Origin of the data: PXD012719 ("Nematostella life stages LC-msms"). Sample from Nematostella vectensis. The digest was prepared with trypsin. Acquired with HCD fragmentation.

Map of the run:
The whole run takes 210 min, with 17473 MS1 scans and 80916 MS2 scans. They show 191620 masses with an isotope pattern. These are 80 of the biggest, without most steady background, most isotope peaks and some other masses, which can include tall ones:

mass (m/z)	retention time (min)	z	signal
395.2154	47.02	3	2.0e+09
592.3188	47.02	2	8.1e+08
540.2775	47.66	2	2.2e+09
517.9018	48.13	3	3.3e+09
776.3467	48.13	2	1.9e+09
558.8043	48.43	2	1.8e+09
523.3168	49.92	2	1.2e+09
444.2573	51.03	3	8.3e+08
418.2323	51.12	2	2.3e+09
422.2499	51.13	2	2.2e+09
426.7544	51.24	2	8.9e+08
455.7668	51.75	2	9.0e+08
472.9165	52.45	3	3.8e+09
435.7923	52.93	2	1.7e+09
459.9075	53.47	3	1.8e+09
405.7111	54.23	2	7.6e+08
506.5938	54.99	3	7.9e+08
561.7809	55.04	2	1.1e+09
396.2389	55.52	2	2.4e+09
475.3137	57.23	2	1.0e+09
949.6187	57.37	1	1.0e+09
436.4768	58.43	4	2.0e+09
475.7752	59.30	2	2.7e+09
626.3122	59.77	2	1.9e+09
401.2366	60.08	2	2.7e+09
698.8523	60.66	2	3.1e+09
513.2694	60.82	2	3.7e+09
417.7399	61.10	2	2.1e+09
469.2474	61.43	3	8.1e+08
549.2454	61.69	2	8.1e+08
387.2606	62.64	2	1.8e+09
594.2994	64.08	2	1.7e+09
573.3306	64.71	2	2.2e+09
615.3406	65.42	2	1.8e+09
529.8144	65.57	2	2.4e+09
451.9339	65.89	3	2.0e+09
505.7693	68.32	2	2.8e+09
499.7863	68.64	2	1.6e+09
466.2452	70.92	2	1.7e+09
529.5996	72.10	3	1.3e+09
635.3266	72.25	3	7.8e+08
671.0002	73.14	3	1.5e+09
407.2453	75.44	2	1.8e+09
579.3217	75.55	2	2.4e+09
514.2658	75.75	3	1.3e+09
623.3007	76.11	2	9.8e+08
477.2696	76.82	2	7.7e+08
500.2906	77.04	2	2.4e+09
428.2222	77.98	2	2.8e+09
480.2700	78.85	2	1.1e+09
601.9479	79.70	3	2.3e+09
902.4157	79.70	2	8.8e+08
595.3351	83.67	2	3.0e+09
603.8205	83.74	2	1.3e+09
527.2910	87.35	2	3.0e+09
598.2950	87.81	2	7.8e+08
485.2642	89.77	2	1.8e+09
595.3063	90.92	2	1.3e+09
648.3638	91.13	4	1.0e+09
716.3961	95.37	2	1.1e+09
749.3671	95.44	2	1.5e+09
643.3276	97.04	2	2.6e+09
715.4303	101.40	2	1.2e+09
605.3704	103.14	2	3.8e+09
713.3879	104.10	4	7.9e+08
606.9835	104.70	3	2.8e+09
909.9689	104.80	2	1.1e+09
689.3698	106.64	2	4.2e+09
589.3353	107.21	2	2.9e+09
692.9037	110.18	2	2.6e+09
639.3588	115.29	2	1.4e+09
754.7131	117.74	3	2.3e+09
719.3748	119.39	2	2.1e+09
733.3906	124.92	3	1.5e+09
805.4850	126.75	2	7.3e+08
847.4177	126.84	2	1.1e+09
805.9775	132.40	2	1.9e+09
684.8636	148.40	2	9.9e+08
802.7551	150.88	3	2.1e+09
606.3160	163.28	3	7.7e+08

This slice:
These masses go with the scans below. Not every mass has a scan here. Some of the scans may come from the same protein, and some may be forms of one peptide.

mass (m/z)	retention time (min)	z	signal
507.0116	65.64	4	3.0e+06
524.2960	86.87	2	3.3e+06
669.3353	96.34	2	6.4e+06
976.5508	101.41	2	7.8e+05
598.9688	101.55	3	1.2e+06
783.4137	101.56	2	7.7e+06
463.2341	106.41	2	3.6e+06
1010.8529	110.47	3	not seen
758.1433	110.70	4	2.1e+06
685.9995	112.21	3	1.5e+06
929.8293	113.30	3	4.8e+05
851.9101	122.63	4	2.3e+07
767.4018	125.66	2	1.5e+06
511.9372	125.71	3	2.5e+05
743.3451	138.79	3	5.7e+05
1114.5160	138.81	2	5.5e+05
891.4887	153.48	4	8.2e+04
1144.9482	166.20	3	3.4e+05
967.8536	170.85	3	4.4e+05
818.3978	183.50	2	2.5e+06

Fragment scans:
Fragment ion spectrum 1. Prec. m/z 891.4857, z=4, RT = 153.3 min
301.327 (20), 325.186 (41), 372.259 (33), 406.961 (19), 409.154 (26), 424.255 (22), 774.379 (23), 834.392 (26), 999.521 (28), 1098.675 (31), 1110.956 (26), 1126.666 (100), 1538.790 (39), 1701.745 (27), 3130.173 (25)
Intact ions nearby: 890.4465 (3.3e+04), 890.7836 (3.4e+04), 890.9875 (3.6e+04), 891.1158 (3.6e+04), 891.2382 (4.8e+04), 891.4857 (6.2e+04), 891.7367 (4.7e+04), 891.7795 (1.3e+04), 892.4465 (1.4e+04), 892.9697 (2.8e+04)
Leading candidate: FLDRLPTLVAPGGIVVLTC(+57.02)PFTWLEEYTPKK as its M+2 isotope - low, 60%
Assignments:
| m/z | ion |
|---|---|
| 1126.666 | b(10) |
| 325.186 | internal VAPG |
| 1538.790 | y(12) |
| 372.259 | y(3) |
| 774.379 | internal PFTWLE |
| 424.255 | internal PGGIV |

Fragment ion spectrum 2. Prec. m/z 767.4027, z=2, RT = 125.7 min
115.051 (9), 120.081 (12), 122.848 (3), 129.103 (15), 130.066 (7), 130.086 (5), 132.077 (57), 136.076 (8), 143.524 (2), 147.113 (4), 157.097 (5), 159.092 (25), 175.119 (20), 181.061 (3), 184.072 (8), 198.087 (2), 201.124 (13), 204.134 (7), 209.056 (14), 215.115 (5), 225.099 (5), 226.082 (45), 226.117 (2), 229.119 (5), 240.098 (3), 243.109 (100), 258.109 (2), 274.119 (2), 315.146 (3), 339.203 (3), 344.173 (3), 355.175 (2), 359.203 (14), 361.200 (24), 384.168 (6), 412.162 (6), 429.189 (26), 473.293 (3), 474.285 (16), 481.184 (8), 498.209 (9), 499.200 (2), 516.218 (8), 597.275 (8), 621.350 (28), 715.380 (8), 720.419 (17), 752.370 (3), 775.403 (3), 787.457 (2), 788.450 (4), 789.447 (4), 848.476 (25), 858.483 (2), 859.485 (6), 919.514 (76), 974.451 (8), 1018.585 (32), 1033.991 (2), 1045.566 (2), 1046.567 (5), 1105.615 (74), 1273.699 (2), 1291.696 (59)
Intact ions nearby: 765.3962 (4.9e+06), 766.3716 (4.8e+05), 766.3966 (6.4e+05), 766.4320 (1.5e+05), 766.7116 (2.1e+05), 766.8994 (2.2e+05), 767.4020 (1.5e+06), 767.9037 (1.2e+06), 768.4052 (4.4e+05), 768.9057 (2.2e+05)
Leading candidate: NQWSVAQVFIWR - high, 99%
Assignments:
| m/z | ion |
|---|---|
| 243.109 | b(2) |
| 919.514 | y(7) |
| 1105.615 | y(9) |
| 1291.696 | y(10) |
| 226.082 | b(2)-NH3 |
| 1018.585 | y(8) |
| 621.350 | y(4) |
| 429.189 | b(3) |
| 159.092 | imm(W) |
| 848.476 | y(6) |
| 361.200 | y(2) |
| 175.119 | y(1) |
| 720.419 | y(5) |
| 474.285 | y(3) |
| 120.081 | imm(F) |
| 498.209 | b(4)-H2O |
| 516.218 | b(4) |
| 597.275 | b(5)-H2O |
| 412.162 | b(3)-NH3 |
| 225.099 | b(2)-H2O |
| 215.115 | a(2) |
| 315.146 | internal QW |
| 344.173 | y(2)-NH3 |
| 274.119 | internal WS |

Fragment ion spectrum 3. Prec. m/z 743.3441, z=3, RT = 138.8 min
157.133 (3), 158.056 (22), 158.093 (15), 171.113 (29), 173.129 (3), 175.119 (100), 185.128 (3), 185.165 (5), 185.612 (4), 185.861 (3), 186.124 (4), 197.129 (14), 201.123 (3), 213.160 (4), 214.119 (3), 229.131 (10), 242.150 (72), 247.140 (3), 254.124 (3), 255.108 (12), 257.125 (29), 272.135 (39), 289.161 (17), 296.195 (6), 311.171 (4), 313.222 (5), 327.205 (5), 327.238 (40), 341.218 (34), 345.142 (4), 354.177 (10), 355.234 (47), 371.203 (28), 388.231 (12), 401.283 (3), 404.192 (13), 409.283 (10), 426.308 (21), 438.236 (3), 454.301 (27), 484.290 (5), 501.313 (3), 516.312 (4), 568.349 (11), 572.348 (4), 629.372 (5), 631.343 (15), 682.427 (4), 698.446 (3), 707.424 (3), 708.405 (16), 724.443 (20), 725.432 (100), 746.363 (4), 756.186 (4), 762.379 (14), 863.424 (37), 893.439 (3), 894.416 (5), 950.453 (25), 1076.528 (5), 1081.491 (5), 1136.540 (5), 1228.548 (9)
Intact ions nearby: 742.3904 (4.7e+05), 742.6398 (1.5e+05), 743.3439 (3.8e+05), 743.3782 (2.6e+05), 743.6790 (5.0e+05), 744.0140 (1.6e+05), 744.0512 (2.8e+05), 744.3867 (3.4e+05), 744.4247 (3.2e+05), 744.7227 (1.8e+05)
Leading candidate: SAGELYEC(+57.02)IENVTMDDILR - fairly high, 90%
Assignments:
| m/z | ion |
|---|---|
| 175.119 | y(1) |
| 863.424 | y(7) |
| 631.343 | y(5) |
| 158.093 | y(1)-NH3 |
| 762.379 | y(6) |
| 1076.528 | y(9) |
| 345.142 | b(4) |
| 516.312 | y(4) |
| 401.283 | y(3) |

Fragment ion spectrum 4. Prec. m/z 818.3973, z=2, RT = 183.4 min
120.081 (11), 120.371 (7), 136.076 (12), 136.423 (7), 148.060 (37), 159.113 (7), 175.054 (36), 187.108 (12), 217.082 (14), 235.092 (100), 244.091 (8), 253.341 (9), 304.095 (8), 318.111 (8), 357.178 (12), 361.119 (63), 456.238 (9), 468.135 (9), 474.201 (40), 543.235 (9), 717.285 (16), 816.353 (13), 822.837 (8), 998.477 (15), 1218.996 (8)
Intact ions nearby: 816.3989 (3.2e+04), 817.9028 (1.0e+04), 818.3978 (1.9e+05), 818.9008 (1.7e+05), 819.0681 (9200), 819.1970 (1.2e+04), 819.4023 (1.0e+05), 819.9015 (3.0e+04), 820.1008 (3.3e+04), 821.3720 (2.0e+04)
Leading candidate: unknown

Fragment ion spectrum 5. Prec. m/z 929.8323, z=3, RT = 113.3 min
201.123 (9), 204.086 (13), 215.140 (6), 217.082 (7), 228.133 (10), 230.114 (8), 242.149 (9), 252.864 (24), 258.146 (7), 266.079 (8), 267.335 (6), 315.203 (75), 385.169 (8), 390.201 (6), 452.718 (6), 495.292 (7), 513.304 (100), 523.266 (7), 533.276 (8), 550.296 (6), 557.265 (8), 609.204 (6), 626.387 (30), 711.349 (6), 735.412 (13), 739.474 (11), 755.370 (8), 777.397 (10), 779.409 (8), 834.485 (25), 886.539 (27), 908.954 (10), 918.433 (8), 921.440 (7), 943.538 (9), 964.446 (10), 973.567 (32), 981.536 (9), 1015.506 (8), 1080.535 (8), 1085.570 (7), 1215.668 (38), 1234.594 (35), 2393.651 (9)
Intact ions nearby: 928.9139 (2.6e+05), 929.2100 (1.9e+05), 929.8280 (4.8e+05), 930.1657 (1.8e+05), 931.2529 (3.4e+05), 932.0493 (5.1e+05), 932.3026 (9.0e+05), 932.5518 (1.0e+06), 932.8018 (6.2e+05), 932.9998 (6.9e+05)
Leading candidate: LVHSIGQVFSSSESLNQSFLLPTPAK as its M+1 isotope - fairly high, 90%
Assignments:
| m/z | ion |
|---|---|
| 513.304 | y(5) |
| 315.203 | y(3) |
| 1215.668 | y(11) |
| 973.567 | y(9) |
| 626.387 | y(6) |
| 886.539 | y(8) |
| 834.485 | b(8) |
| 735.412 | b(7) |
| 739.474 | y(7) |
| 777.397 | b(15)-H2O^2+ |
| 228.133 | internal QV |
| 981.536 | b(9) |
| 201.123 | y(2)-NH3 |
| 1015.506 | b(19)-H2O^2+ |
| 495.292 | y(5)-H2O |
| 258.146 | internal SIG |
| 217.082 | internal SE |

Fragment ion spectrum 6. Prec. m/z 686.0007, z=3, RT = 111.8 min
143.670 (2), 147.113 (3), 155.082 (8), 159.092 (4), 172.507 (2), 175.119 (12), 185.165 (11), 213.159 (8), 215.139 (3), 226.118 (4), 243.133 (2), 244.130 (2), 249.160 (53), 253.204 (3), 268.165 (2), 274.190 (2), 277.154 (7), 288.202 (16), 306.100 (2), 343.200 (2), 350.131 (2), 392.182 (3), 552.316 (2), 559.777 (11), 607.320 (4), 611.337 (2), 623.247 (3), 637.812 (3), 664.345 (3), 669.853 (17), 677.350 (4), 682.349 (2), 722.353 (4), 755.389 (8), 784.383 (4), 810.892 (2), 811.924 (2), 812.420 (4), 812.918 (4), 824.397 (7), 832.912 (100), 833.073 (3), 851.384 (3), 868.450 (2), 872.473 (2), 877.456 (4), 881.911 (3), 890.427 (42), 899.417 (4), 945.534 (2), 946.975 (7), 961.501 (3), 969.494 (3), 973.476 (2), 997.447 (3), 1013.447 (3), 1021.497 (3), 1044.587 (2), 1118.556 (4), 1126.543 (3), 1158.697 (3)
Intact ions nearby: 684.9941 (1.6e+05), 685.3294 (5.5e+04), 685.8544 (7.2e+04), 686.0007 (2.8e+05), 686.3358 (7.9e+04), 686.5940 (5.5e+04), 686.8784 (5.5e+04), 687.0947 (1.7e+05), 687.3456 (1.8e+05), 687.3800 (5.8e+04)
Leading candidate: YIDPNDWERPFTFTVR - fairly high, 90%
Assignments:
| m/z | ion |
|---|---|
| 832.912 | y(13)^2+ |
| 249.160 | a(2) |
| 890.427 | y(14)^2+ |
| 669.853 | y(10)^2+ |
| 175.119 | y(1) |
| 824.397 | y(13)-NH3^2+ |
| 277.154 | b(2) |
| 946.975 | y(15)^2+ |
| 159.092 | imm(W) |
| 784.383 | y(12)^2+ |
| 392.182 | b(3) |
| 881.911 | y(14)-NH3^2+ |
| 274.190 | y(2) |

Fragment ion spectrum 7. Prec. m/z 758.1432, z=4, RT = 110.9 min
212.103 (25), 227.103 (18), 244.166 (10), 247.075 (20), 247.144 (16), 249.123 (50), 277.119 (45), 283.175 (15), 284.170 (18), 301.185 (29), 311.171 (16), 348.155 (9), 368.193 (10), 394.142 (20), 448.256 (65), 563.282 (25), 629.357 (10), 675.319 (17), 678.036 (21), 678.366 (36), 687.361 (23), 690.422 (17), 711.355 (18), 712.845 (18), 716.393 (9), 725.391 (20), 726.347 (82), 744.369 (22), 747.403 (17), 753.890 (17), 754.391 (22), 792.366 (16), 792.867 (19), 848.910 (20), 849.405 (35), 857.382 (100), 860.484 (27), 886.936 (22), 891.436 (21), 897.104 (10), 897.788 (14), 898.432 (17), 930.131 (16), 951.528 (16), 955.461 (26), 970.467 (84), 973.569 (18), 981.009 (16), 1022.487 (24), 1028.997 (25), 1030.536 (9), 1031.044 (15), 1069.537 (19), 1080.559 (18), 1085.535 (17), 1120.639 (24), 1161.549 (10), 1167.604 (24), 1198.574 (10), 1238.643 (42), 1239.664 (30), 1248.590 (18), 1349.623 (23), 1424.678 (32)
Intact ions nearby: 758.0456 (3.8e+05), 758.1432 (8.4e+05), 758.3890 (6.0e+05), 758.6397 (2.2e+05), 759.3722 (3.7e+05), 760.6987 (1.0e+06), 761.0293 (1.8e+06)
Leading candidate: KLVNEYLLFHYGKPEEVLMYDFGPK - high, 99%
Assignments:
| m/z | ion |
|---|---|
| 857.382 | y(7) |
| 970.467 | y(8) |
| 726.347 | y(6) |
| 448.256 | y(4) |
| 1424.678 | y(12) |
| 301.185 | y(3) |
| 860.484 | b(7) |
| 955.461 | y(16)^2+ |
| 1028.997 | y(17)^2+ |
| 563.282 | y(5) |
| 1120.639 | b(9) |
| 687.361 | b(17)^3+ |
| 886.936 | y(15)^2+ |
| 1069.537 | y(9) |
| 712.845 | y(12)^2+ |
| 973.569 | b(8) |
| 227.103 | internal PE |
| 753.890 | p-NH3^4+ |
| 747.403 | b(6) |
| 1085.535 | y(18)^2+ |
| 930.131 | y(23)^3+ |
| 981.009 | b(16)^2+ |
| 1031.044 | b(17)^2+ isotope |
| 283.175 | y(3)-H2O |
| 897.104 | y(22)^3+ |
| 629.357 | b(10)^2+ |
| 244.166 | y(2) |
| 1198.574 | y(10) |
| 1030.536 | b(17)^2+ |

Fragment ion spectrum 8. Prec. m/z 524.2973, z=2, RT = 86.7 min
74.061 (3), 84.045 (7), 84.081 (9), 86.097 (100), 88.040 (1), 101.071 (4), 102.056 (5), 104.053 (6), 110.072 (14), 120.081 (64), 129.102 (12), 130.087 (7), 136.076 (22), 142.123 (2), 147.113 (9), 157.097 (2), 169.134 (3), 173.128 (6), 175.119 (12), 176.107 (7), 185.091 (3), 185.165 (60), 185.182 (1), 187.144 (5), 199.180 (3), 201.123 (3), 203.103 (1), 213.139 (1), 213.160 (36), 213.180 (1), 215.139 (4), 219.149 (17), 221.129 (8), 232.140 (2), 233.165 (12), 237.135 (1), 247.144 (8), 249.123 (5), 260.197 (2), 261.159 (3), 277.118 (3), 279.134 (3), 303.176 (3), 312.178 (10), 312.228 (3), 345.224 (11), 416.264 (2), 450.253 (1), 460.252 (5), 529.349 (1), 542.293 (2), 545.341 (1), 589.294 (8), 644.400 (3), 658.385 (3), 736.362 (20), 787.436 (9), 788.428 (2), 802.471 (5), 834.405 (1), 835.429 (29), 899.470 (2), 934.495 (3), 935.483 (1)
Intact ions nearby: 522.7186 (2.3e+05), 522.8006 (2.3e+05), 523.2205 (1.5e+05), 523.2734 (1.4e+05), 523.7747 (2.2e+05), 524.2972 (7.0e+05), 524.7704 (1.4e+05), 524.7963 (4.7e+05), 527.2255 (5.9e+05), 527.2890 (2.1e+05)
Leading candidate: VIVFEDIGR - high, 99%
Assignments:
| m/z | ion |
|---|---|
| 86.097 | imm(L/I) |
| 120.081 | imm(F) |
| 185.165 | a(2) |
| 213.160 | b(2) |
| 835.429 | y(7) |
| 736.362 | y(6) |
| 219.149 | internal VF-CO |
| 175.119 | y(1) |
| 345.224 | y(3) |
| 589.294 | y(5) |
| 247.144 | internal VF |
| 84.045 | imm(E-H2O) |
| 102.056 | imm(E) |
| 460.252 | y(4) |
| 249.123 | internal FE-CO |
| 312.228 | b(3) |
| 277.118 | internal FE |
| 232.140 | y(2) |
| 88.040 | imm(D) |

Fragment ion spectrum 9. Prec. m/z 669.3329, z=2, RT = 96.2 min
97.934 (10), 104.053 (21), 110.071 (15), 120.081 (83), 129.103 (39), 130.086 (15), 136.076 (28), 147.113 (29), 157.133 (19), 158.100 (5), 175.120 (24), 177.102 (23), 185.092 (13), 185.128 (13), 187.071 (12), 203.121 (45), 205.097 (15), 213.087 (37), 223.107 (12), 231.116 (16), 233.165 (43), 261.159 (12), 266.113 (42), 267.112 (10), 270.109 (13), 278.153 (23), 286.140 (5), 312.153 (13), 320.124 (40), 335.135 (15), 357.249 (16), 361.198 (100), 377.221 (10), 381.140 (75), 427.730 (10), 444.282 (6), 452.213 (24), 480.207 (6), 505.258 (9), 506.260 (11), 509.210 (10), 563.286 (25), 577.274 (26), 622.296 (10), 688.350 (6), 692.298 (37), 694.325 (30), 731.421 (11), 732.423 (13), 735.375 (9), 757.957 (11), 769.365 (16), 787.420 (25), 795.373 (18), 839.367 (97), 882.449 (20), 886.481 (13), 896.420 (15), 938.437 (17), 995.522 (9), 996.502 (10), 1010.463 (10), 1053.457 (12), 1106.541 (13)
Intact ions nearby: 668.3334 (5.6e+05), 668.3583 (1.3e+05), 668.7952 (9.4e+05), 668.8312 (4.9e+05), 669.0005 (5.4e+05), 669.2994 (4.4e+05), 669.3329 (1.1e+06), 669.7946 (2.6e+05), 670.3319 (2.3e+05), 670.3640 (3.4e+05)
Leading candidate: GFDMVVDESPLK as its M+1 isotope - fairly high, 90%
Assignments:
| m/z | ion |
|---|---|
| 120.081 | imm(F) |
| 320.124 | b(3) |
| 129.103 | y(1)-H2O |
| 147.113 | y(1) |
| 787.420 | y(7) |
| 177.102 | a(2) |
| 104.053 | imm(M) |
| 357.249 | y(3) |
| 130.086 | y(1)-NH3 |
| 205.097 | b(2) |
| 886.481 | y(8) |
| 444.282 | y(4) |
| 688.350 | y(6) |

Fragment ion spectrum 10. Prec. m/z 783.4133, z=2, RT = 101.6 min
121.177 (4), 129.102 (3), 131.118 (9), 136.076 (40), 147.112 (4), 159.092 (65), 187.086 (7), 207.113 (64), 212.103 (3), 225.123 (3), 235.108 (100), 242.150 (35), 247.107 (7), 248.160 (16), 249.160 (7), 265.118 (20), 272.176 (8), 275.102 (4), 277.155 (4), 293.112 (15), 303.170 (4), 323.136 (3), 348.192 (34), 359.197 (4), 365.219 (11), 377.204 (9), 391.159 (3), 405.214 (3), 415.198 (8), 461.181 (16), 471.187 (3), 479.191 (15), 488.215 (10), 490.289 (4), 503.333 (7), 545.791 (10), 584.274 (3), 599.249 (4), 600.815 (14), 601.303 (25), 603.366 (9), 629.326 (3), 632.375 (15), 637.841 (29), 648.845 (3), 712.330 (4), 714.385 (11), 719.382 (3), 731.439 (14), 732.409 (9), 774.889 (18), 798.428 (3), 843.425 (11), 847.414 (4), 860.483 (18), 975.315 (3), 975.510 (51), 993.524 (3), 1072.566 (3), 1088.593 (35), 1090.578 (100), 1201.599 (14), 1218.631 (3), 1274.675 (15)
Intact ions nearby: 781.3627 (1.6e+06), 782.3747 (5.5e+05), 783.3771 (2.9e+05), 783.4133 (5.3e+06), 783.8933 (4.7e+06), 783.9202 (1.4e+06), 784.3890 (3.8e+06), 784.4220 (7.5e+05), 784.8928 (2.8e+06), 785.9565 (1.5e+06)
Leading candidate: AYLQPNFELIETK - high, 99%
Assignments:
| m/z | ion |
|---|---|
| 235.108 | b(2) |
| 1090.578 | y(9) |
| 207.113 | a(2) |
| 975.510 | y(8)-H2O |
| 136.076 | imm(Y) |
| 242.150 | internal LQ |
| 348.192 | b(3) |
| 601.303 | y(10)-NH3^2+ |
| 774.889 | p-NH3^2+ |
| 248.160 | y(2) |
| 600.815 | y(10)-H2O^2+ |
| 1201.599 | y(10)-NH3 |
| 714.385 | internal PNFELI |
| 488.215 | internal PNFE |
| 545.791 | y(9)^2+ |
| 732.409 | y(6) |
| 603.366 | y(5) |
| 377.204 | y(3) |
| 249.160 | internal YL-CO |
| 490.289 | y(4) |
| 359.197 | y(3)-H2O |
| 277.155 | internal YL |
| 147.112 | y(1) |
| 1072.566 | y(9)-H2O |
| 212.103 | internal PN |
| 129.102 | y(1)-H2O |
| 405.214 | internal YLQ |
| 391.159 | internal NFE |
| 1218.631 | y(10) |
| 993.524 | y(8) |

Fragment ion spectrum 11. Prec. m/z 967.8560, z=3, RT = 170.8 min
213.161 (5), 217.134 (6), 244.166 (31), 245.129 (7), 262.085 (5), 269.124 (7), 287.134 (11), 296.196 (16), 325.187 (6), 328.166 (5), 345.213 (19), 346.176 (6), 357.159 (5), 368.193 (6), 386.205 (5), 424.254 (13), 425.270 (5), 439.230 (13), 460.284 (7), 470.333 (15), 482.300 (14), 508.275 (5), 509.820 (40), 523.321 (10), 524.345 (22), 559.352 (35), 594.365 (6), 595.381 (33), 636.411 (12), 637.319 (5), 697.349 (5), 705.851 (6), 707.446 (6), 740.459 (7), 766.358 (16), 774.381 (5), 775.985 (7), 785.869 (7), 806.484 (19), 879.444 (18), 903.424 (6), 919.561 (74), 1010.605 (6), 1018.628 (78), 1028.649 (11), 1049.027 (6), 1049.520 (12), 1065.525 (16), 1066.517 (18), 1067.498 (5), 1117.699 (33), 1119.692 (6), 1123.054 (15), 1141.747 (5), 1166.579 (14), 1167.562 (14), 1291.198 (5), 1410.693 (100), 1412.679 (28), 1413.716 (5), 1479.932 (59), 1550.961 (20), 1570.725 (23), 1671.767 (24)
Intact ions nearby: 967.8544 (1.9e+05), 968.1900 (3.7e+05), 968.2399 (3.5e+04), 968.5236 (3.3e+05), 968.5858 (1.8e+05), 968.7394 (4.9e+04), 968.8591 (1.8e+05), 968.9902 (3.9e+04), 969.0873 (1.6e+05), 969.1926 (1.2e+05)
Leading candidate: LPTLVAPGGIVVLTC(+57.02)PFTWLEEYTPK - high, 99%
Assignments:
| m/z | ion |
|---|---|
| 1410.693 | y(11) |
| 1018.628 | b(11) |
| 919.561 | b(10) |
| 595.381 | b(6) |
| 1117.699 | b(12) |
| 244.166 | y(2) |
| 1671.767 | y(13) |
| 1570.725 | y(12) |
| 524.345 | b(5) |
| 345.213 | y(3) |
| 806.484 | b(9) |
| 879.444 | y(7) |
| 1065.525 | y(8) |
| 766.358 | y(6) |
| 1166.579 | y(9) |
| 482.300 | internal PTLVA |
| 424.254 | internal PGGIV |
| 523.321 | internal PGGIVV |
| 245.129 | internal PF |
| 785.869 | y(12)^2+ |
| 346.176 | internal PFT |
| 217.134 | internal PF-CO |
| 325.187 | internal VAPG |
| 705.851 | y(11)^2+ |
| 262.085 | internal TC(+57.02) |
| 774.381 | internal PFTWLE |
| 508.275 | y(4) |
| 328.166 | internal PFT-H2O |
| 637.319 | y(5) |
| 213.161 | internal LV |
Another precursor seems to contribute: ANTVAPLQIVQAFLPLLK (2+), giving b(3) 287.134, b(4) 386.205, y(4) 470.333, y(9) 1028.649, y(13) 1479.932, y(14) 1550.961

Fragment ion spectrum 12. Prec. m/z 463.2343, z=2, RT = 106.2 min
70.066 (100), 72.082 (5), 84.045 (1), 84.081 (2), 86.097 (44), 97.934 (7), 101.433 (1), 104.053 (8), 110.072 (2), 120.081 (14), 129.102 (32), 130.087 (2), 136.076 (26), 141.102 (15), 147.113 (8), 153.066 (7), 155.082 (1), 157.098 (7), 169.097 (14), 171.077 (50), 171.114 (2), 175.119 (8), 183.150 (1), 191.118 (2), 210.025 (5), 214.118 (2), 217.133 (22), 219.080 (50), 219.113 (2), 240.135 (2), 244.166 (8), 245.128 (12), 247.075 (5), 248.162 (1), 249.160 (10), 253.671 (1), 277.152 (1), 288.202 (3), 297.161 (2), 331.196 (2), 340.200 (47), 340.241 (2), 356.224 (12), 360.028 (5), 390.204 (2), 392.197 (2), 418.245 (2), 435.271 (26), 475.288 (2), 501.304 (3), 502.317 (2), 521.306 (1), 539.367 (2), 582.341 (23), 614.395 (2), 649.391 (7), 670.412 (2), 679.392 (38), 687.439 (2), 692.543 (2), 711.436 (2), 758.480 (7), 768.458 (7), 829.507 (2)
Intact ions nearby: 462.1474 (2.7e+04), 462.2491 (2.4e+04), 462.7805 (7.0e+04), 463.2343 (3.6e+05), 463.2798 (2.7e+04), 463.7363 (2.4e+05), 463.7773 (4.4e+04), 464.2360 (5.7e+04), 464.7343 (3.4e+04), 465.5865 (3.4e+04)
Leading candidate: DMPFFIR - high, 98%
Assignments:
| m/z | ion |
|---|---|
| 70.066 | imm(P) |
| 219.080 | a(2) |
| 340.200 | y(5)^2+ |
| 86.097 | imm(L/I) |
| 679.392 | y(5) |
| 435.271 | y(3) |
| 582.341 | y(4) |
| 217.133 | internal PF-CO |
| 120.081 | imm(F) |
| 245.128 | internal PF |
| 175.119 | y(1) |
| 104.053 | imm(M) |
| 247.075 | b(2) |
| 288.202 | y(2) |
| 392.197 | internal PFF |
| 418.245 | y(3)-NH3 |

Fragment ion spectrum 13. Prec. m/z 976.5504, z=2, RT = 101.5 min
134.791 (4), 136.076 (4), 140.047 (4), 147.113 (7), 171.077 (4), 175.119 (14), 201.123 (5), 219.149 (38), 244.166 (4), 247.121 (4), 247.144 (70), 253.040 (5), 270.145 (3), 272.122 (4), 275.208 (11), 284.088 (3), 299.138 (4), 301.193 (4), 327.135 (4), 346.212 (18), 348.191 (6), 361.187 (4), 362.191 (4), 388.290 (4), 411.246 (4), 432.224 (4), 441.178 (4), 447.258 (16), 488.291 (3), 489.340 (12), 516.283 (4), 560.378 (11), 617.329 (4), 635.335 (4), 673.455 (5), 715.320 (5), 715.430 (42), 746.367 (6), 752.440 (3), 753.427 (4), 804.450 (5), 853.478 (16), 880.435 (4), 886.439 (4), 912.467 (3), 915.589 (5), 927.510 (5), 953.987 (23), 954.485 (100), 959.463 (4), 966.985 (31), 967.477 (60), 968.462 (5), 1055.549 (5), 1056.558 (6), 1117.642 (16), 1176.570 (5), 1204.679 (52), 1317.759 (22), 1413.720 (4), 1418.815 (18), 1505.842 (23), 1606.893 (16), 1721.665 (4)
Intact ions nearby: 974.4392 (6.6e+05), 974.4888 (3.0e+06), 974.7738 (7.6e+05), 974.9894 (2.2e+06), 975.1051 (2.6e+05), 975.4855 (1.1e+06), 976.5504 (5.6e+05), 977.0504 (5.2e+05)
Leading candidate: VFVTSTLSSDELLATIKK - high, 99%
Assignments:
| m/z | ion |
|---|---|
| 247.144 | b(2) |
| 1204.679 | y(11) |
| 219.149 | a(2) |
| 1505.842 | y(14) |
| 1317.759 | y(12) |
| 1418.815 | y(13) |
| 346.212 | b(3) |
| 853.478 | y(16)^2+ |
| 1606.893 | y(15) |
| 447.258 | b(4) |
| 1117.642 | y(10) |
| 489.340 | y(4) |
| 275.208 | y(2) |
| 560.378 | y(5) |
| 147.113 | y(1) |
| 348.191 | internal FVT |
| 201.123 | internal VT |
| 915.589 | y(8) |
| 673.455 | y(6) |
| 516.283 | b(5)-H2O |
| 753.427 | y(14)^2+ |
| 617.329 | b(6)-H2O |
| 635.335 | b(6) |
| 388.290 | y(3) |

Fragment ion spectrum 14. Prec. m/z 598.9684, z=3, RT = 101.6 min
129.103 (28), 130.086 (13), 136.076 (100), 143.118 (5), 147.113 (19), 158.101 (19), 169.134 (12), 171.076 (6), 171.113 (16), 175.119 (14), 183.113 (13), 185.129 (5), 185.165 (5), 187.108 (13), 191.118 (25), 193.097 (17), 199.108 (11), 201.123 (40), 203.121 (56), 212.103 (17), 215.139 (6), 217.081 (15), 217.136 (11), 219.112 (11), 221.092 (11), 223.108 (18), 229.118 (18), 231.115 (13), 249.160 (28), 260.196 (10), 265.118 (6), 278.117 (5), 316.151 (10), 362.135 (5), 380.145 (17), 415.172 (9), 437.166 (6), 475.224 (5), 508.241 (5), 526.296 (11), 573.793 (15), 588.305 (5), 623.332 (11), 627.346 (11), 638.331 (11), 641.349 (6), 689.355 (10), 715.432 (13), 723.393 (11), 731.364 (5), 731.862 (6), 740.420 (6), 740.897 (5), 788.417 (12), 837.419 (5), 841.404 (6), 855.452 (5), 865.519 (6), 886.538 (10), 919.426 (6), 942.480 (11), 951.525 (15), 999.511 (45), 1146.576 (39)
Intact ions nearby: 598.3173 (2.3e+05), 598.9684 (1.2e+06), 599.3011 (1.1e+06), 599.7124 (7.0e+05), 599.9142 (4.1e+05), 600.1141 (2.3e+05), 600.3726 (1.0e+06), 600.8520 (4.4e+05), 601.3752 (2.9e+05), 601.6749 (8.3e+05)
Leading candidate: IGYTDVFGSDLTHELK - high, 99%
Assignments:
| m/z | ion |
|---|---|
| 136.076 | imm(Y) |
| 999.511 | y(9) |
| 1146.576 | y(10) |
| 129.103 | y(1)-H2O |
| 147.113 | y(1) |
| 380.145 | internal YTD |
| 171.113 | b(2) |
| 573.793 | y(10)^2+ |
| 130.086 | y(1)-NH3 |
| 526.296 | y(4) |
| 942.480 | y(8) |
| 623.332 | y(11)^2+ |
| 627.346 | y(5) |
| 723.393 | y(6)-NH3 |
| 316.151 | internal TDV |
| 260.196 | y(2) |
| 731.862 | y(13)^2+ isotope |
| 740.420 | y(6) |
| 437.166 | internal GYTD |
| 841.404 | y(15)^2+ |
| 731.364 | y(13)^2+ |
| 362.135 | internal YTD-H2O |
| 855.452 | y(7) |
| 143.118 | a(2) |

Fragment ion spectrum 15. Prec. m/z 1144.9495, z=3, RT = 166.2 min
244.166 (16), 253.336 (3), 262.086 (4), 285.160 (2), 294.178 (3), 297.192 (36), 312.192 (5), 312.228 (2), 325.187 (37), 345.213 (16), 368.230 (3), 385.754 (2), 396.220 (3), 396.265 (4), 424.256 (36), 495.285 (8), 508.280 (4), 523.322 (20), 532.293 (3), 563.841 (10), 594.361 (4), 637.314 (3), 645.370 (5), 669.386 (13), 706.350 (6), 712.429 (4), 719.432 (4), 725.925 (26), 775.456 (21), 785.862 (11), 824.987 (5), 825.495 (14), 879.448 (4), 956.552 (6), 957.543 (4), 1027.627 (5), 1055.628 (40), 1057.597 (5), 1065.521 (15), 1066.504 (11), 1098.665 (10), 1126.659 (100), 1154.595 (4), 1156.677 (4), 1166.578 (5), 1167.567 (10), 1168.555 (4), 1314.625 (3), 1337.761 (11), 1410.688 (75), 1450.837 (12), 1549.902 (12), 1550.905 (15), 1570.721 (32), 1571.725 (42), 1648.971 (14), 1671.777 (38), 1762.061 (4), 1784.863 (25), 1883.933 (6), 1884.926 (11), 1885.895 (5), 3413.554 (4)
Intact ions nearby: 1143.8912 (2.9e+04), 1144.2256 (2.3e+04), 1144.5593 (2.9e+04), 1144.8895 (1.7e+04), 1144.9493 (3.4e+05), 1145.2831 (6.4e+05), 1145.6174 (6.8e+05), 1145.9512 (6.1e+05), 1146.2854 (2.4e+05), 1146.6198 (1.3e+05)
Relative to scan 11, this peptide measures about 531.28 Da heavier. Recurring here: that scan's y(5), y(7), y(8), y(9), y(11), y(12), y(12)^2+ and y(13). Moved by the same mass: scan 11's b(5) to 1055.628 (b(9) here), b(6) to 1126.659 (b(10) here), b(9) to 1337.761 (b(13) here), b(10) to 1450.837 (b(14) here), b(11) to 1549.902 (b(15) here).
Leading candidate: FLDRLPTLVAPGGIVVLTC(+57.02)PFTWLEEYTPK - high, 99%
Assignments:
| m/z | ion |
|---|---|
| 1126.659 | b(10) |
| 1410.688 | y(11) |
| 1571.725 | y(12) isotope |
| 1055.628 | b(9) |
| 1671.777 | y(13) |
| 325.187 | internal VAPG |
| 424.256 | internal PGGIV |
| 1570.721 | y(12) |
| 725.925 | b(14)^2+ |
| 1784.863 | y(14) |
| 775.456 | b(15)^2+ |
| 523.322 | internal PGGIVV |
| 244.166 | y(2) |
| 345.213 | y(3) |
| 1065.521 | y(8) |
| 1550.905 | b(15) isotope |
| 1648.971 | b(16) |
| 669.386 | b(13)^2+ |
| 1450.837 | b(14) |
| 1549.902 | b(15) |
| 1337.761 | b(13) |
| 1884.926 | y(15) isotope |
| 785.862 | y(12)^2+ |
| 1098.665 | a(10) |
| 563.841 | b(10)^2+ |
| 1883.933 | y(15) |
| 956.552 | b(8) |
| 824.987 | b(16)^2+ |
| 1027.627 | a(9) |
| 312.192 | internal LPT |
| 1166.578 | y(9) |
| 645.370 | b(5) |
| 1762.061 | b(17) |
| 508.280 | y(4) |
| 879.448 | y(7) |
| 262.086 | internal TC(+57.02) |
| 637.314 | y(5) |
| 532.293 | b(4) |
| 312.228 | internal IVV |

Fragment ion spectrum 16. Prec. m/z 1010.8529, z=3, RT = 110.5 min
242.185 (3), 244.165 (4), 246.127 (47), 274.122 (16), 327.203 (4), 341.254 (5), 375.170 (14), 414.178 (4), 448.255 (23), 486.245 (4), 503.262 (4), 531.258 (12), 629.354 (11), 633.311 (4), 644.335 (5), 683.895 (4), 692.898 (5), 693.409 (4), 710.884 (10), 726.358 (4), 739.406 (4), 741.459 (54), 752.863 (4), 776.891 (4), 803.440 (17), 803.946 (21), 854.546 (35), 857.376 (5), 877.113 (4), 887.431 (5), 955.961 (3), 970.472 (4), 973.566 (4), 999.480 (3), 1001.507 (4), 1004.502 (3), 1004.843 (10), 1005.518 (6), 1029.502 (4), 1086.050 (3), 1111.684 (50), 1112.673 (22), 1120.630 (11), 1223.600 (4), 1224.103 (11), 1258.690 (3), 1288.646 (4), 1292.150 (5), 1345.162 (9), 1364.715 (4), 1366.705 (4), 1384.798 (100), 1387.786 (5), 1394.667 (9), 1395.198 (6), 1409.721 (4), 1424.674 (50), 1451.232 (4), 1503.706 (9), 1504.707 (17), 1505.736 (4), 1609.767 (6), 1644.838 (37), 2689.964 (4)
Leading candidate: KLVNEYLLFHYGKPEEVLMYDFGPK as its M+1 isotope - high, 99%
Assignments:
| m/z | ion |
|---|---|
| 1424.674 | y(12) |
| 448.255 | y(4) |
| 803.946 | b(13)^2+ isotope |
| 803.440 | b(13)^2+ |
| 1224.103 | y(20)^2+ isotope |
| 1120.630 | b(9) |
| 629.354 | b(10)^2+ |
| 710.884 | b(11)^2+ |
| 1004.843 | p-NH3^3+ |
| 1394.667 | y(23)^2+ |
| 1345.162 | y(22)^2+ |
| 1609.767 | y(14) |
| 857.376 | y(7) |
| 341.254 | b(3) |
| 1451.232 | y(24)^2+ |
| 244.165 | y(2) |
| 1223.600 | y(20)^2+ |
| 486.245 | internal HYGK |
| 970.472 | y(8) |
| 726.358 | y(6) |
| 327.203 | internal LVN |
| 739.406 | b(12)^2+ |
| 776.891 | y(13)^2+ |
| 973.566 | b(8) |
| 242.185 | b(2) |
| 1004.502 | p-H2O^3+ |

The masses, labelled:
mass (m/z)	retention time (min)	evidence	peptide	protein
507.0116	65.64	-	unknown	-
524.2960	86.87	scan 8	VIVFEDIGR	Mitochondrial-processing peptidase subunit alpha (A7SBN5)
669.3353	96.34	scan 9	GFDMVVDESPLK as its M+1 isotope	Ubiquitin-protein ligase E3A (A7S732)
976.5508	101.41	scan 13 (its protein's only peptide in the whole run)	VFVTSTLSSDELLATIKK	Copper transport protein ATOX1 (A7S6X8) (rests on one peptide)
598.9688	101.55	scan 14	IGYTDVFGSDLTHELK	Ubiquitin-protein ligase E3A (A7S732)
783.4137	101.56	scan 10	AYLQPNFELIETK	Methyltransferase type 11 domain-containing protein (A7RJ18)
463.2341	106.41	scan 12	DMPFFIR	Methyltransferase type 11 domain-containing protein (A7RJ18)
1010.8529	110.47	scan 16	KLVNEYLLFHYGKPEEVLMYDFGPK as its M+1 isotope	Methyltransferase type 11 domain-containing protein (A7RJ18)
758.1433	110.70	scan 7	KLVNEYLLFHYGKPEEVLMYDFGPK	Methyltransferase type 11 domain-containing protein (A7RJ18)
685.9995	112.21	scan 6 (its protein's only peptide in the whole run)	YIDPNDWERPFTFTVR	Kinetochore protein SPC25 (A7RXM6) (rests on one peptide)
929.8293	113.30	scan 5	LVHSIGQVFSSSESLNQSFLLPTPAK as its M+1 isotope	Ubiquitin-protein ligase E3A (A7S732)
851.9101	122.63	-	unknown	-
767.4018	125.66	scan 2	NQWSVAQVFIWR	Methyltransferase type 11 domain-containing protein (A7RJ18)
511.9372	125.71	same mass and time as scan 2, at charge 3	NQWSVAQVFIWR	Methyltransferase type 11 domain-containing protein (A7RJ18)
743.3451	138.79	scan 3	SAGELYEC(+57.02)IENVTMDDILR	Mitochondrial-processing peptidase subunit alpha (A7SBN5)
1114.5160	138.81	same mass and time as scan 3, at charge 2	SAGELYEC(+57.02)IENVTMDDILR	Mitochondrial-processing peptidase subunit alpha (A7SBN5)
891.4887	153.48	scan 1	FLDRLPTLVAPGGIVVLTC(+57.02)PFTWLEEYTPKK as its M+2 isotope (uncertain)	Methyltransferase type 11 domain-containing protein (A7RJ18), if the peptide is right
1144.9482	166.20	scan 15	FLDRLPTLVAPGGIVVLTC(+57.02)PFTWLEEYTPK	Methyltransferase type 11 domain-containing protein (A7RJ18)
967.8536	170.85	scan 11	LPTLVAPGGIVVLTC(+57.02)PFTWLEEYTPK	Methyltransferase type 11 domain-containing protein (A7RJ18)
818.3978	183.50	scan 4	unknown	-

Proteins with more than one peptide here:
- Scans 2, 7, 10, 11, 12, 15 and 16: 6 peptides of Methyltransferase type 11 domain-containing protein (NEMVEDRAFT_v1g178601, A7RJ18). These scans cover residues 39-63, 193-222, 245-264 and 270-281 of its 290 residues. Scan 1 may belong here too.
- Scans 3 and 8: 2 peptides of Mitochondrial-processing peptidase subunit alpha (NEMVEDRAFT_v1g11103, A7SBN5). These scans cover residues 417-425 and 435-453 of its 487 residues.
- Scans 5, 9 and 14: 3 peptides of Ubiquitin-protein ligase E3A (NEMVEDRAFT_v1g243312, A7S732). These scans cover residues 137-162, 604-619 and 658-669 of its 797 residues.